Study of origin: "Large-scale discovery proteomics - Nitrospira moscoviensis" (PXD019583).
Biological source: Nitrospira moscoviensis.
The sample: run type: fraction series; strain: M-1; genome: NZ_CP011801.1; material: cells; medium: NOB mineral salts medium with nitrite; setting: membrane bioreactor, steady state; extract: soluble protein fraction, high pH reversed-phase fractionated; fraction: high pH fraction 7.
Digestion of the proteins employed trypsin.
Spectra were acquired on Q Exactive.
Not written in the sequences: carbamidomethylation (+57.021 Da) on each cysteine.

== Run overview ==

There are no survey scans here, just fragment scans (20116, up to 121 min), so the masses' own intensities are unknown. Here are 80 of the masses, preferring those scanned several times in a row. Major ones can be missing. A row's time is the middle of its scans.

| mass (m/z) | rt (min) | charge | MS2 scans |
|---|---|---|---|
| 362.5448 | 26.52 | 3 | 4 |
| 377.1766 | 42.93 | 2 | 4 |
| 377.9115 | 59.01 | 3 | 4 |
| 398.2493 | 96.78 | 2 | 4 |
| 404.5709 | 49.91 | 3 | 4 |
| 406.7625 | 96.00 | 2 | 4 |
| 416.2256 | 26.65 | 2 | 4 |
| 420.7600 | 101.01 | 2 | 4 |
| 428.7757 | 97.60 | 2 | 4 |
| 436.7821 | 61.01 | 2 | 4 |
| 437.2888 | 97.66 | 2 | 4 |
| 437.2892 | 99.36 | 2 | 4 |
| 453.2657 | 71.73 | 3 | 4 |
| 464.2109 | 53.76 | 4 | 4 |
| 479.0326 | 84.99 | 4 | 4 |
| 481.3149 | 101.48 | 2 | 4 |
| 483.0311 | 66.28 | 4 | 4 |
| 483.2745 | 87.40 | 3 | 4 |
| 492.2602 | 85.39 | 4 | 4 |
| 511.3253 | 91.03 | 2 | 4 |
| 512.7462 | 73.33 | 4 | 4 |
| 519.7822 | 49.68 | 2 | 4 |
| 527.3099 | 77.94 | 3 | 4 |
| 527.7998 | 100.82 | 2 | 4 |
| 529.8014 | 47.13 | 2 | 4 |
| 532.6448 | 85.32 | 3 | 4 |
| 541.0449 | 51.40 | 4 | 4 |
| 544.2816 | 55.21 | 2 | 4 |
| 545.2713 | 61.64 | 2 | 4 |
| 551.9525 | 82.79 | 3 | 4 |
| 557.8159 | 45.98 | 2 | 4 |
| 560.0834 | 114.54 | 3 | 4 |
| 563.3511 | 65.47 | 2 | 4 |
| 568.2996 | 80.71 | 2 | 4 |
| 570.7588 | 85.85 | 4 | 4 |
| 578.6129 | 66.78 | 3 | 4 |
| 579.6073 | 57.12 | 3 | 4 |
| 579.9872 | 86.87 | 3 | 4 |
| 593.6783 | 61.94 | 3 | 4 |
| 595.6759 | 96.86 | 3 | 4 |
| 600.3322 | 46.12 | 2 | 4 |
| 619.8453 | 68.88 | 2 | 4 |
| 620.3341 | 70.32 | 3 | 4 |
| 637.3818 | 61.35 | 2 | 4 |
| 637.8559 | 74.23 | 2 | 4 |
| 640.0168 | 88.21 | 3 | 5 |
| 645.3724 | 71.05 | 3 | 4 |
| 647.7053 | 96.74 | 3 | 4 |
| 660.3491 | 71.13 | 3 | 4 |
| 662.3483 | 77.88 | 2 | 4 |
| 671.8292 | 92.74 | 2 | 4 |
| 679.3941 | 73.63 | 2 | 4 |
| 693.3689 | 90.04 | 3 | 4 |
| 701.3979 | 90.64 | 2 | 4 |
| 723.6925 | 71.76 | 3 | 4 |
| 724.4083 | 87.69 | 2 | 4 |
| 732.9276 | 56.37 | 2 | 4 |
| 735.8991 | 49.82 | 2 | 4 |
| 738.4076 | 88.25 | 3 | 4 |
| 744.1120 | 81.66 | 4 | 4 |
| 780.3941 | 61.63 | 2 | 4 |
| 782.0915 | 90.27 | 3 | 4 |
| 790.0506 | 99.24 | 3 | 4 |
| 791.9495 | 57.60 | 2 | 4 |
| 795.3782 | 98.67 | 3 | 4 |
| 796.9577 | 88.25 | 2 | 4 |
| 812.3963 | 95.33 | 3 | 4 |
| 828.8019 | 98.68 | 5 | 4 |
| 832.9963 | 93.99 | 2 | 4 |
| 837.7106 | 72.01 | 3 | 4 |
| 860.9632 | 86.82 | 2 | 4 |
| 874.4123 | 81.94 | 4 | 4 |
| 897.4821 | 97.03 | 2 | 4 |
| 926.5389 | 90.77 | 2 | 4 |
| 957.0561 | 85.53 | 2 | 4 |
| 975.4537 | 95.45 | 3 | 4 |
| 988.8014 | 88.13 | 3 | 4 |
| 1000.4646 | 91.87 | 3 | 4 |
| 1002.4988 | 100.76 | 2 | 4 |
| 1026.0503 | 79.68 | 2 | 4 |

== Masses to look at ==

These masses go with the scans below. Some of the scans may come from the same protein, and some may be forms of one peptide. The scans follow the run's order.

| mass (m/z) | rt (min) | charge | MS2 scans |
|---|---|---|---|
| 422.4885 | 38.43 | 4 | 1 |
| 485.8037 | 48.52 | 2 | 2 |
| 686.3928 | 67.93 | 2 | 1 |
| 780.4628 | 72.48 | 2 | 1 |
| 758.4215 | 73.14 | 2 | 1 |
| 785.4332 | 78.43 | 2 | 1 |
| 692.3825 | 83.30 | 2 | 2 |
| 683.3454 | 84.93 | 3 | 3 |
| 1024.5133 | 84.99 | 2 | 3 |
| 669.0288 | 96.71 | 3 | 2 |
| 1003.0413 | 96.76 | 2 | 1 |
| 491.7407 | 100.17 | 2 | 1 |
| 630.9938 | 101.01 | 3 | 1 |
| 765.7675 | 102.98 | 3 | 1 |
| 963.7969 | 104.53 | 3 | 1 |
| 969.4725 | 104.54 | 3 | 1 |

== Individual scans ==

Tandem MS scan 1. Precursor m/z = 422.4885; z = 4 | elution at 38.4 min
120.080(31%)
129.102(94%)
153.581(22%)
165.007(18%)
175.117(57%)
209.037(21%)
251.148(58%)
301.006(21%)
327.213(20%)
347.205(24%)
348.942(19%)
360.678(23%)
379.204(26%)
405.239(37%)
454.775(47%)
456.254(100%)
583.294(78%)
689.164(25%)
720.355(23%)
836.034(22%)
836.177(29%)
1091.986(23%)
Fragment assignments:
ion	m/z
y1 +R	175.117
y5	583.294
y6 +H	720.355
y6++	360.678
b3 +RVA	327.213
b4 +E	456.254
b2-NH3++	120.080
int(LH)	251.148
Candidates, best first:
1. RVAEITALLHPHSSR - high, 90%
From: NAD(P)H:quinone oxidoreductase WrbA (wrbA, A0A0K2GHB0)

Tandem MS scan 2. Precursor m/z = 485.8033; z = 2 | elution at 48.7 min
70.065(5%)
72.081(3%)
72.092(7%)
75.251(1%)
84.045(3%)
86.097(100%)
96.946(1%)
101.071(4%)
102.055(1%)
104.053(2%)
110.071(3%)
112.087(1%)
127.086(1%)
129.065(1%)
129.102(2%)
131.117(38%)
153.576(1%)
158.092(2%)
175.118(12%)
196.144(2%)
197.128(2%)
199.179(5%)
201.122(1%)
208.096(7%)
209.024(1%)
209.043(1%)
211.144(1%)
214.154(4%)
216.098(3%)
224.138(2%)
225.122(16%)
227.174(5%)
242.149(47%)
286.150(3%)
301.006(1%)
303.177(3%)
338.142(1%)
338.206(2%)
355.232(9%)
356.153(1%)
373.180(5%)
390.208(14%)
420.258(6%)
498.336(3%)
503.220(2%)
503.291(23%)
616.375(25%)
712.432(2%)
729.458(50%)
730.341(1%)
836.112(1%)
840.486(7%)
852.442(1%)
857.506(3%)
Fragment assignments:
ion	m/z
y1 +R	175.118
y2 +Q	303.177
y3 +S	390.208
y4 +L	503.291
y5 +L	616.375
y6 +L	729.458
b2 +LQ	242.149
b3 +L	355.232
y1-NH3	158.092
y2-NH3	286.150
y3-NH3	373.180
y6-NH3	712.432
y7-NH3	840.486
y7-H2O++	420.258
b2-H2O	224.138
b2-NH3	225.122
b3-NH3	338.206
a2	214.154
int(LL-CO)	199.179
int(LS)	201.122
int(SQ)	216.098
int(LL)	227.174
immonium Q-NH3	84.045
immonium L/I	86.097
immonium Q	101.071
immonium R-NH3	112.087
Candidates, best first:
1. LQLLLSQR - very high, 99%
From: Phage-related protein (NITMOv2_2030, A0A0K2GCY5)

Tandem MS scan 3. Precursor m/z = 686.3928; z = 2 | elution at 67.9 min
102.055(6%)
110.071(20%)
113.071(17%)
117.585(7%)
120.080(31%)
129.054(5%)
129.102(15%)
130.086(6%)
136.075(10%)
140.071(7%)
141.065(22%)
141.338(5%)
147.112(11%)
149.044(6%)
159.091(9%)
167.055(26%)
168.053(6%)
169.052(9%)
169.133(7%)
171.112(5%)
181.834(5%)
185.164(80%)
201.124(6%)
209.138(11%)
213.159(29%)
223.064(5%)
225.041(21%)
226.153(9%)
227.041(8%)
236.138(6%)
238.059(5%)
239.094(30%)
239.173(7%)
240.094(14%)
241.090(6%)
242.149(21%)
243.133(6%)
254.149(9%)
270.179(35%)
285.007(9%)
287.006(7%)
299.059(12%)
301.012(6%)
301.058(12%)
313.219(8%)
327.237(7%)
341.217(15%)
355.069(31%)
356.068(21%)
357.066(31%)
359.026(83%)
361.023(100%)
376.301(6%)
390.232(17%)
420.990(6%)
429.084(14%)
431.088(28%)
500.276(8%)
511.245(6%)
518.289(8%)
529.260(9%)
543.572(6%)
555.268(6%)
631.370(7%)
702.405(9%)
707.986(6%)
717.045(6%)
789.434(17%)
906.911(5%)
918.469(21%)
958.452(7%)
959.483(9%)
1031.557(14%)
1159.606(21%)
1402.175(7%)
Fragment assignments:
ion	m/z
y1 +K	147.112
y4 +TAA	390.232
y5 +Q	518.289
y6 +L	631.370
y7 +A	702.405
y8 +S	789.434
y9 +E	918.469
y10 +I	1031.557
y12 +GA	1159.606
b2 +VI	213.159
b3 +G	270.179
b4 +A	341.217
y1-H2O	129.102
y1-NH3	130.086
y2-NH3	201.124
y5-H2O	500.276
a2	185.164
a4	313.219
int(IGA)	242.149
immonium E	102.055
Candidates, best first:
1. VIGAIESALQTAAK - very high, 99%
From: Transcription termination/antitermination protein NusA (nusA, A0A0K2GIS2)

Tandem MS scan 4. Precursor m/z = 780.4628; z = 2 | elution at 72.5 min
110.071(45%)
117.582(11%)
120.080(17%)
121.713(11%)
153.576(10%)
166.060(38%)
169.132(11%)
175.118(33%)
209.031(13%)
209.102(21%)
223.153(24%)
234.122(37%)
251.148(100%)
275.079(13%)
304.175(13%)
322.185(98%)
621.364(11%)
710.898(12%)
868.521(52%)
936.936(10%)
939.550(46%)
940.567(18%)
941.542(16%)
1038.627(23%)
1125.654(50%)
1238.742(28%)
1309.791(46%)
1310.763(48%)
Fragment assignments:
ion	m/z
y1 +R	175.118
y8	868.521
y9 +A	939.550
y10 +V	1038.627
y11 +S	1125.654
y12 +L	1238.742
y13 +A	1309.791
b2 +LH	251.148
b3 +A	322.185
b6 +LSV	621.364
b3-H2O	304.175
a2	223.153
int(HA)	209.102
immonium H	110.071
Candidates, best first:
1. LHALSVAPLLGEAIR - very high, 99%
From: Ribose-phosphate pyrophosphokinase (prsA, A0A0K2G8Y7)

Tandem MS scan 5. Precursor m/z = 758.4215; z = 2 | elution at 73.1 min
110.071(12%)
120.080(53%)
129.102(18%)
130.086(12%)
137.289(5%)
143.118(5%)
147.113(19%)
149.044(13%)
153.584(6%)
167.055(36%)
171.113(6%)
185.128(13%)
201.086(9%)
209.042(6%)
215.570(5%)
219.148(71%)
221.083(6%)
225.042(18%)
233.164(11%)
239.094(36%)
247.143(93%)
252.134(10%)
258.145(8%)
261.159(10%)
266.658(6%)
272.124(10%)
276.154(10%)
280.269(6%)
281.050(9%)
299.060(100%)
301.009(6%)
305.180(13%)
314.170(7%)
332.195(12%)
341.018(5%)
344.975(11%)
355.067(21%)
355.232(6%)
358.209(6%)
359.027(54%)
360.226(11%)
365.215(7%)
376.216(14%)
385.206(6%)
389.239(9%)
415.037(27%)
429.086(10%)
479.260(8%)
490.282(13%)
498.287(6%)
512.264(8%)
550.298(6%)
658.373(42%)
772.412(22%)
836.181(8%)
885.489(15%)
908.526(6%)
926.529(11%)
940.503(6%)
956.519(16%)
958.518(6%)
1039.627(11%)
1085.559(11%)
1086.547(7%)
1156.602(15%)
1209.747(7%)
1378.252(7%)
Fragment assignments:
ion	m/z
y1 +K	147.113
y2 +E	276.154
y3 +I	389.239
y4 +T	490.282
y6 +PA	658.373
y7 +N	772.412
y8 +L	885.489
y9 +A	956.519
y10 +E	1085.559
y11 +A	1156.602
b2 +VF	247.143
b3 +I	360.226
y1-H2O	129.102
y1-NH3	130.086
y2-H2O	258.145
a2	219.148
int(AEA)	272.124
int(IAE)	314.170
int(FIA)	332.195
int(IAEA)	385.206
int(PATIE)	512.264
immonium F	120.080
Candidates, best first:
1. VFIAEALNPATIEK - very high, 99%
From: Transcription termination/antitermination protein NusA (nusA, A0A0K2GIS2)

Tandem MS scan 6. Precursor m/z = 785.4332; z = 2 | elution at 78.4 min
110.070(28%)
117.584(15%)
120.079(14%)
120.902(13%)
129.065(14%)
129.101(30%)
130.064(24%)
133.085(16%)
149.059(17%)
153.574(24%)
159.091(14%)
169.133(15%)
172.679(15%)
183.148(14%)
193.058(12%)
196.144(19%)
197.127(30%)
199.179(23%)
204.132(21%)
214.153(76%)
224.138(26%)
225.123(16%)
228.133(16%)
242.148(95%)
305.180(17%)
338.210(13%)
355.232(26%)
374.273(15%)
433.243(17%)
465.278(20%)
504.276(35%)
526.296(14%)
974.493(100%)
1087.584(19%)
Fragment assignments:
ion	m/z
y2 +GK	204.132
y3 +T	305.180
y5 +GA	433.243
y6 +A	504.276
y10	974.493
y11 +L	1087.584
b2 +QI	242.148
b3 +I	355.232
y1-H2O	129.101
b2-H2O	224.138
b2-NH3	225.123
b3-NH3	338.210
b4-H2O	465.278
a2	214.153
int(AG)	129.065
Candidates, best first:
1. QIIQLPLEMAGATGK - very high, 99%
From: Small ribosomal subunit protein uS9 (rpsI, A0A0K2GB35)

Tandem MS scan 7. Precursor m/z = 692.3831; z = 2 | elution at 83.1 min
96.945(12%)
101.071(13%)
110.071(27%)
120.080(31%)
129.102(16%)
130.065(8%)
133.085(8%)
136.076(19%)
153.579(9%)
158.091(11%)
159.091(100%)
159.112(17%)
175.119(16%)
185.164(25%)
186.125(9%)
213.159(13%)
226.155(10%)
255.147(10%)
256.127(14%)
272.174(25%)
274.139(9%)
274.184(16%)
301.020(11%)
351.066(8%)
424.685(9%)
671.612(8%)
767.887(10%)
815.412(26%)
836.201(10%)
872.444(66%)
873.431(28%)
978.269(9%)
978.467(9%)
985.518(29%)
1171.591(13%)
Fragment assignments:
ion	m/z
y1 +R	175.119
y2 +V	274.184
y7	815.412
y8 +G	872.444
y9 +L	985.518
y10 +W	1171.591
b2 +LV	213.159
y1-NH3	158.091
a2	185.164
immonium W	159.091
Candidates, best first:
1. LVWLGPSLDEVR - very high, 99%
From: Phage-related protein (NITMOv2_2030, A0A0K2GCY5)

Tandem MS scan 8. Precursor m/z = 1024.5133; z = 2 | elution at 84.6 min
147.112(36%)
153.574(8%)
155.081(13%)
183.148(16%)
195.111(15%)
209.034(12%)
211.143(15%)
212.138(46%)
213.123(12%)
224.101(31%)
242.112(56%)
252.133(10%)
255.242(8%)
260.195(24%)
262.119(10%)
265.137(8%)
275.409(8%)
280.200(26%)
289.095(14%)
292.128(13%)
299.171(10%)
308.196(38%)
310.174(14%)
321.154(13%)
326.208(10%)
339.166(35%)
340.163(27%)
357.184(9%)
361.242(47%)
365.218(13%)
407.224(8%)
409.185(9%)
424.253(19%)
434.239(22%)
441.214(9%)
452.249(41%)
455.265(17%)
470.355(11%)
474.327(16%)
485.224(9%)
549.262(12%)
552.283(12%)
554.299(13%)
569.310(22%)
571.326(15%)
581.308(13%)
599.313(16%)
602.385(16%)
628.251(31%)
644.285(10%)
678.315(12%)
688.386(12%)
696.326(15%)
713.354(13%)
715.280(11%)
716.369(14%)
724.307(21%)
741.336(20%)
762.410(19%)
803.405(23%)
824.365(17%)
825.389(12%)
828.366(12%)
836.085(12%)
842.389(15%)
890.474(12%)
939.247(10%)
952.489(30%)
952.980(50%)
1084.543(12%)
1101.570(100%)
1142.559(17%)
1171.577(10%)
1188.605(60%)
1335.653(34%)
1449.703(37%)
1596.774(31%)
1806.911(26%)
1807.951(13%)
Fragment assignments:
ion	m/z
y1 +K	147.112
y2 +L	260.195
y3 +T	361.242
y4 +I	474.327
y5 +Q	602.385
y6 +C	762.410
y7 +Q	890.474
y9 +PN	1101.570
y10 +S	1188.605
y11 +F	1335.653
y12 +N	1449.703
y13 +F	1596.774
y15 +PL	1806.911
y16++ +P	952.489
b3 +SGP	242.112
b4 +P	339.166
b5 +L	452.249
b6 +F	599.313
b7 +N	713.354
y9-NH3	1084.543
y10-NH3	1171.577
b3-H2O	224.101
b4-H2O	321.154
b5-H2O	434.239
b6-H2O	581.308
b7-NH3	696.326
a5	424.253
int(GP)	155.081
int(PL-CO)	183.148
int(PP)	195.111
int(PL)	211.143
int(GPP)	252.133
int(FN)	262.119
int(QC)	289.095
int(PPL)	308.196
int(PNQ)	340.163
int(GPPL)	365.218
int(FNF)	409.185
int(PPLF)	455.265
int(PNQCQ)	628.251
int(PPLFNF)	716.369
int(PNQCQI)	741.336
Candidates, best first:
1. SGPPLFNFSPNQCQITLK - very high, 99%
From: Lipoprotein (NITMOv2_0409, A0A0K2G7D5)

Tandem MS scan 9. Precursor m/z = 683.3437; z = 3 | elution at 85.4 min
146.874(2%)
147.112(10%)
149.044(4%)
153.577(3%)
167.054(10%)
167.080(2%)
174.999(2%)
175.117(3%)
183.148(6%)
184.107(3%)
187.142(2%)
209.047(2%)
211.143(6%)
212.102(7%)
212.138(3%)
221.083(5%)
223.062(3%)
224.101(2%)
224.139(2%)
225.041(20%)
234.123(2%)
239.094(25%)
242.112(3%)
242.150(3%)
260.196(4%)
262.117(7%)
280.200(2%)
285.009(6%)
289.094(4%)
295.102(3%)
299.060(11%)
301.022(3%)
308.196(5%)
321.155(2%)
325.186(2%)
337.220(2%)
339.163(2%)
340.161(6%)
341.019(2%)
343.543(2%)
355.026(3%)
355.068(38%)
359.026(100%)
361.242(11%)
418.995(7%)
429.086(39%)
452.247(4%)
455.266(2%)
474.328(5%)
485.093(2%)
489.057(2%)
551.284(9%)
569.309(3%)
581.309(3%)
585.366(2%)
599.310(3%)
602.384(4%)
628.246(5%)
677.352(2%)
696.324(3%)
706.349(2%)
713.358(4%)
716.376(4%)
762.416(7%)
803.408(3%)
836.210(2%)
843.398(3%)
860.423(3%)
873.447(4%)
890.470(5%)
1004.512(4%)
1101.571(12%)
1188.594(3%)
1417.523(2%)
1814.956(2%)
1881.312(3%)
Same neutral mass as scan 8, in a different charge state. The peaks in common include scan 8's y2, y3, y4, y5, y6, y7, y9 and y10.
Fragment assignments:
ion	m/z
y1 +K	147.112
y2 +L	260.196
y3 +T	361.242
y4 +I	474.328
y5 +Q	602.384
y6 +C	762.416
y7 +Q	890.470
y8 +N	1004.512
y9 +P	1101.571
y9++	551.284
y10 +S	1188.594
b3 +SGP	242.112
b4 +P	339.163
b5 +L	452.247
b6 +F	599.310
b7 +N	713.358
b8 +F	860.423
y7-NH3	873.447
b3-H2O	224.101
b4-H2O	321.155
b6-H2O	581.309
b7-NH3	696.324
b8-NH3	843.398
int(PPL)	308.196
int(PNQ)	340.161
int(PNQCQ)	628.246
int(PLFNFS)	706.349
int(PPLFNF)	716.376
Candidates, best first:
1. SGPPLFNFSPNQCQITLK - very high, 99%
From: Lipoprotein (NITMOv2_0409, A0A0K2G7D5)

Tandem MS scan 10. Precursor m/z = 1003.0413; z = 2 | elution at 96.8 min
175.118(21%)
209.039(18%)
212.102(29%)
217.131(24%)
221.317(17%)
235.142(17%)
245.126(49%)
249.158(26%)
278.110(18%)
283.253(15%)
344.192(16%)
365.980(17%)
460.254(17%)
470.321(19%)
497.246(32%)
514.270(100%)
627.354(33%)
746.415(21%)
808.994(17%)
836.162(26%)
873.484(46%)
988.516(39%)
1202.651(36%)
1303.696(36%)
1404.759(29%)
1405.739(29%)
Fragment assignments:
ion	m/z
y1 +R	175.118
y4 +PNQ	514.270
y5 +L	627.354
y7 +FV	873.484
y8 +D	988.516
y10 +TI	1202.651
y11 +T	1303.696
y4-NH3	497.246
a2	249.158
int(PN)	212.102
int(YGG)	278.110
Candidates, best first:
1. IYGGPLTTTIDFVLPNQR - high, 90%
From: Rieske iron-sulfur protein (NITMOv2_4519, A0A0K2GIW0)

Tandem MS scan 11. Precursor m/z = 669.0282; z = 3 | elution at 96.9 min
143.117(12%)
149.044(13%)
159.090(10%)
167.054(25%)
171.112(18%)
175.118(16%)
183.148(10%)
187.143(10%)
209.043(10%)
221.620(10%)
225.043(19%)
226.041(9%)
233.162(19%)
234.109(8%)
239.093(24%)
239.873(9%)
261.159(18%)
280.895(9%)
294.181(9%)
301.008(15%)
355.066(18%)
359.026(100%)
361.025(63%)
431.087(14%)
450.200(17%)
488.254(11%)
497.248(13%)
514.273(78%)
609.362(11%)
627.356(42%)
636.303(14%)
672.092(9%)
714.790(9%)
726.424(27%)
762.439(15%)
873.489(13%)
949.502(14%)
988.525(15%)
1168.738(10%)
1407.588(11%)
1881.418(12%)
The same neutral mass as scan 10, in a different charge state and at about the same time. The peaks in common include that scan's y1, y4, y5, y7 and y8.
Fragment assignments:
ion	m/z
y1 +R	175.118
y4 +PNQ	514.273
y5 +L	627.356
y6 +V	726.424
y7 +F	873.489
y8 +D	988.525
b5	488.254
y4-NH3	497.248
Candidates, best first:
1. IYGGPLTTTIDFVLPNQR - high, 90%
From: Rieske iron-sulfur protein (NITMOv2_4519, A0A0K2GIW0)

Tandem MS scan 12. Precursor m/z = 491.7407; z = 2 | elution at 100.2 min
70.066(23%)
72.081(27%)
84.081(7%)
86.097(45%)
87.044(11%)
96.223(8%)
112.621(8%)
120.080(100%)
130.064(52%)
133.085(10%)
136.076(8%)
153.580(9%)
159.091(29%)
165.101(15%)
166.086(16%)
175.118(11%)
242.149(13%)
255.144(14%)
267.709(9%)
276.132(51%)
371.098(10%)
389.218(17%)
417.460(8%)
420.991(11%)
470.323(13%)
Fragment assignments:
ion	m/z
y1 +F	166.086
b2 +FQ	276.132
b3 +L	389.218
int(QL)	242.149
immonium L/I	86.097
immonium F	120.080
immonium W	159.091
Candidates, best first:
1. FQLQWNF - low, 55%
From: Secreted protein (NITMOv2_4759, A0A0K2GJJ5), if the peptide is right

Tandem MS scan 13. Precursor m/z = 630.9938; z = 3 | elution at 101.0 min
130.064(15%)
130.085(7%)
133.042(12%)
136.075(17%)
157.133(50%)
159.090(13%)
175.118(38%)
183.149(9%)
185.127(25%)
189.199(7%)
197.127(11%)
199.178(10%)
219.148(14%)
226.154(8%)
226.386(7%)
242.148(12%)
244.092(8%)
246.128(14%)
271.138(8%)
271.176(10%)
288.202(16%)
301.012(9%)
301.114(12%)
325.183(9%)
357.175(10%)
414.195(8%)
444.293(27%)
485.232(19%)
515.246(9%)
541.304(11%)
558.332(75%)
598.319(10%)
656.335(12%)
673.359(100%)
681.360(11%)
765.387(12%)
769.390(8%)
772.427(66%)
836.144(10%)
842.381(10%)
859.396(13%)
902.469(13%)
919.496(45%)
Fragment assignments:
ion	m/z
y1 +R	175.118
y2 +L	288.202
y4 +GV	444.293
y5 +N	558.332
y6 +D	673.359
y7 +V	772.427
y8 +F	919.496
b2 +AI	185.127
b3 +G	242.148
b4 +D	357.175
b5 +Q	485.232
b6 +L	598.319
b8 +TC	859.396
y2-NH3	271.176
y5-NH3	541.304
y6-NH3	656.335
y8-NH3	902.469
b7-H2O	681.360
a2	157.133
int(DQ)	244.092
int(NGV)	271.138
int(GDQ)	301.114
int(IGDQ)	414.195
immonium C(cam)	133.042
Candidates, best first:
1. AIGDQLTCLFVDNGVLR - very high, 99%
From: GMP synthase [glutamine-hydrolyzing] (guaA, A0A0K2GB03)

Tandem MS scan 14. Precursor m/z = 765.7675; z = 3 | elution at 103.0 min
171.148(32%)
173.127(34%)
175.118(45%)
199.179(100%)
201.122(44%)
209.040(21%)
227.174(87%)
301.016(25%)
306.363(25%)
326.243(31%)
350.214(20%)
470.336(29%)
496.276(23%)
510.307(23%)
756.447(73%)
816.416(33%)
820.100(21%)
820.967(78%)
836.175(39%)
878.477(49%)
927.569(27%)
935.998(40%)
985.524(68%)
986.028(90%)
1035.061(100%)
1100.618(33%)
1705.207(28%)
Fragment assignments:
ion	m/z
y1 +R	175.118
y13++	756.447
y14++ +E	820.967
y15++ +D	878.477
y16++ +D	935.998
y17++ +V	985.524
y18++ +V	1035.061
b2 +IL	227.174
b3 +V	326.243
y6-H2O++	350.214
a2	199.179
int(SI-CO)	173.127
int(SI)	201.122
y17++ iso1	986.028
Candidates, best first:
1. ILVVDDEPSIRDLLQTVLTR - high, 90%
From: Putative transcriptional regulator ycf27 (NITMOv2_0301, A0A0K2G794)

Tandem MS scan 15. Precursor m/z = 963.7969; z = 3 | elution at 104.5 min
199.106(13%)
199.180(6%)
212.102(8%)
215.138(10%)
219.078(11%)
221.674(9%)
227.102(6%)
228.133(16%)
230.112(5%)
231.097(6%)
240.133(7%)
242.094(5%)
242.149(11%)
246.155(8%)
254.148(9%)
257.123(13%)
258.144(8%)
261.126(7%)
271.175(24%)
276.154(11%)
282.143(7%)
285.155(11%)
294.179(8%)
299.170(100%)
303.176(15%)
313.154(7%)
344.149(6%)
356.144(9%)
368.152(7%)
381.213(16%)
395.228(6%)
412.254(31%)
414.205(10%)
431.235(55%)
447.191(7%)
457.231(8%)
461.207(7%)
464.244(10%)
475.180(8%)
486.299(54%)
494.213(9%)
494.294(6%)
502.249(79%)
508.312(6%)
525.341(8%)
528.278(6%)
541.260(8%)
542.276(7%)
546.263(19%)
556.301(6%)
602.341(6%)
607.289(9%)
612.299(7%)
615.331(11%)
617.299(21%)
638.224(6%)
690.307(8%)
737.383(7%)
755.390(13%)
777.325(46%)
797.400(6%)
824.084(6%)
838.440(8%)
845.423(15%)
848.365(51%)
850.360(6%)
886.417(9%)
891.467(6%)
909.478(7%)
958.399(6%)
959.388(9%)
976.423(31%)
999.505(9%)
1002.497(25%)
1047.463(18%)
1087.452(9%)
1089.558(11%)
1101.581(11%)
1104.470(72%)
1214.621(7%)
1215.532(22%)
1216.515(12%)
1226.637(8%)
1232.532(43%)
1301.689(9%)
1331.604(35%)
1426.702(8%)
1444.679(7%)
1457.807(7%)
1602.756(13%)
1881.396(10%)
Fragment assignments:
ion	m/z
y2 +AR	246.155
y3 +G	303.176
y4 +Q	431.235
y5 +D	546.263
y6 +A	617.299
y7 +C	777.325
y8 +A	848.365
y9 +Q	976.423
y10 +A	1047.463
y11 +G	1104.470
y12 +Q	1232.532
y13 +V	1331.604
y16 +GTI	1602.756
b3 +NAL	299.170
b4 +L	412.254
b5 +L	525.341
b7 +DD	755.390
b8 +M	886.417
b9 +I	999.505
b14	1444.679
y4-NH3	414.205
y9-H2O	958.399
y9-NH3	959.388
y11-NH3	1087.452
b3-NH3	282.143
b4-NH3	395.228
b5-NH3	508.312
b7-H2O	737.383
b14-H2O	1426.702
a3	271.175
int(TAG-H2O)	212.102
int(TI)	215.138
int(VQ)	228.133
int(TAG)	230.112
int(QGA)	257.123
int(VQG)	285.155
int(MIDT)	461.207
int(LDDM)	475.180
Candidates, best first:
1. NALLLDDMIDTAGTIVQGAQACADQGAR as its M+1 isotope - very high, 98%
From: Ribose-phosphate pyrophosphokinase (prsA, A0A0K2G8Y7)

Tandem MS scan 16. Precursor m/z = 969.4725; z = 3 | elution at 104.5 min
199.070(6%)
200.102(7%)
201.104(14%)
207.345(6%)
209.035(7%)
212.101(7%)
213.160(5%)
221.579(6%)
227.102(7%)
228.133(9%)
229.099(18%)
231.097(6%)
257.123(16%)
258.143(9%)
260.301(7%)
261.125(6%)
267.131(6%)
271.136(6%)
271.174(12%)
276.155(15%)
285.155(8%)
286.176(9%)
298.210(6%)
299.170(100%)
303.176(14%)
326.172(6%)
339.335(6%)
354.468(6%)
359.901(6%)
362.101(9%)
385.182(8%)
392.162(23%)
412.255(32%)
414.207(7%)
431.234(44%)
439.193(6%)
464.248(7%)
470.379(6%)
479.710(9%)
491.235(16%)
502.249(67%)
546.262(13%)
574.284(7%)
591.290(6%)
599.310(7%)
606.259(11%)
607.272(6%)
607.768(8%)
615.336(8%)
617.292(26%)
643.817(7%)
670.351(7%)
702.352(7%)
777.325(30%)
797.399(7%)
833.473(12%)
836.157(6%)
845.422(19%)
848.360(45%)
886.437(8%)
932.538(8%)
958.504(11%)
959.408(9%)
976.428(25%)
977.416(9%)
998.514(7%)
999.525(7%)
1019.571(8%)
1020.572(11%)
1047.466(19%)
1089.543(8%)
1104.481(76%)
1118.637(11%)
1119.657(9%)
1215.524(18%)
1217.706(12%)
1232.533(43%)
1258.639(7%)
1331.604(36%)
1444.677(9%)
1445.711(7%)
Fragment assignments:
ion	m/z
y3 +GAR	303.176
y4 +Q	431.234
y5 +D	546.262
y6 +A	617.292
y7 +C	777.325
y8 +A	848.360
y9 +Q	976.428
y10 +A	1047.466
y11 +G	1104.481
y12 +Q	1232.533
y13 +V	1331.604
y14 +I	1444.677
b3 +NAL	299.170
b4 +L	412.255
y4-NH3	414.207
y9-NH3	959.408
y9-H2O++	479.710
y12-NH3	1215.524
y12-H2O++	607.768
a3	271.174
int(AQ)	200.102
int(IV)	213.160
int(VQ)	228.133
int(QGA)	257.123
int(M(+15.99)I)	261.125
int(VQG)	285.155
int(ALL)	298.210
int(QGAQ)	385.182
Candidates, best first:
1. NALLLDDM(+15.99)IDTAGTIVQGAQACADQGAR as its M+2 isotope - high, 90%
From: Ribose-phosphate pyrophosphokinase (prsA, A0A0K2G8Y7)

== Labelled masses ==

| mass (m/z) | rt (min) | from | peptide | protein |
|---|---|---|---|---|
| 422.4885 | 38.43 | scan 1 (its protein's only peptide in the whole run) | RVAEITALLHPHSSR | wrbA (rests on one peptide) |
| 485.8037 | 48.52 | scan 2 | LQLLLSQR | Phage-related protein (A0A0K2GCY5) |
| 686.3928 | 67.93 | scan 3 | VIGAIESALQTAAK | nusA |
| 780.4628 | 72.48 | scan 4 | LHALSVAPLLGEAIR | prsA |
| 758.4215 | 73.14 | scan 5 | VFIAEALNPATIEK | nusA |
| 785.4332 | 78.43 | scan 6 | QIIQLPLEMAGATGK | rpsI |
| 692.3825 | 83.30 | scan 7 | LVWLGPSLDEVR | Phage-related protein (A0A0K2GCY5) |
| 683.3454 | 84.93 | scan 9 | SGPPLFNFSPNQCQITLK | Lipoprotein (A0A0K2G7D5) |
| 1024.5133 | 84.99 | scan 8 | SGPPLFNFSPNQCQITLK | Lipoprotein (A0A0K2G7D5) |
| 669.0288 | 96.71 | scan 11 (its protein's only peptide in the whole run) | IYGGPLTTTIDFVLPNQR | Rieske iron-sulfur protein (A0A0K2GIW0) (rests on one peptide) |
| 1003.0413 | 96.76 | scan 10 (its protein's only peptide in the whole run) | IYGGPLTTTIDFVLPNQR | Rieske iron-sulfur protein (A0A0K2GIW0) (rests on one peptide) |
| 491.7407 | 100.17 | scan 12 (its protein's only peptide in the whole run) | FQLQWNF (uncertain) | Secreted protein (A0A0K2GJJ5), if the peptide is right (rests on one peptide) |
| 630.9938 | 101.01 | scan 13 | AIGDQLTCLFVDNGVLR | guaA |
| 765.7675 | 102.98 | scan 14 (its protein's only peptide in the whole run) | ILVVDDEPSIRDLLQTVLTR | Putative transcriptional regulator ycf27 (A0A0K2G794) (rests on one peptide) |
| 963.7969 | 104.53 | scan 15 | NALLLDDMIDTAGTIVQGAQACADQGAR as its M+1 isotope | prsA |
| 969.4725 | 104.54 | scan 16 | NALLLDDM(+15.99)IDTAGTIVQGAQACADQGAR as its M+2 isotope | prsA |

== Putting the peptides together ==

- Scans 2 and 7: 2 peptides of Phage-related protein (NITMOv2_2030, A0A0K2GCY5). These scans cover residues 4-15 and 99-106 of its 109 residues.
- Scans 3 and 5: 2 peptides of Transcription termination/antitermination protein NusA (nusA, A0A0K2GIS2). These scans cover residues 23-36 and 281-294 of its 389 residues.
- Scans 4, 15 and 16: 2 peptides of Ribose-phosphate pyrophosphokinase (prsA, A0A0K2G8Y7). These scans cover residues 214-241 and 286-300 of its 313 residues.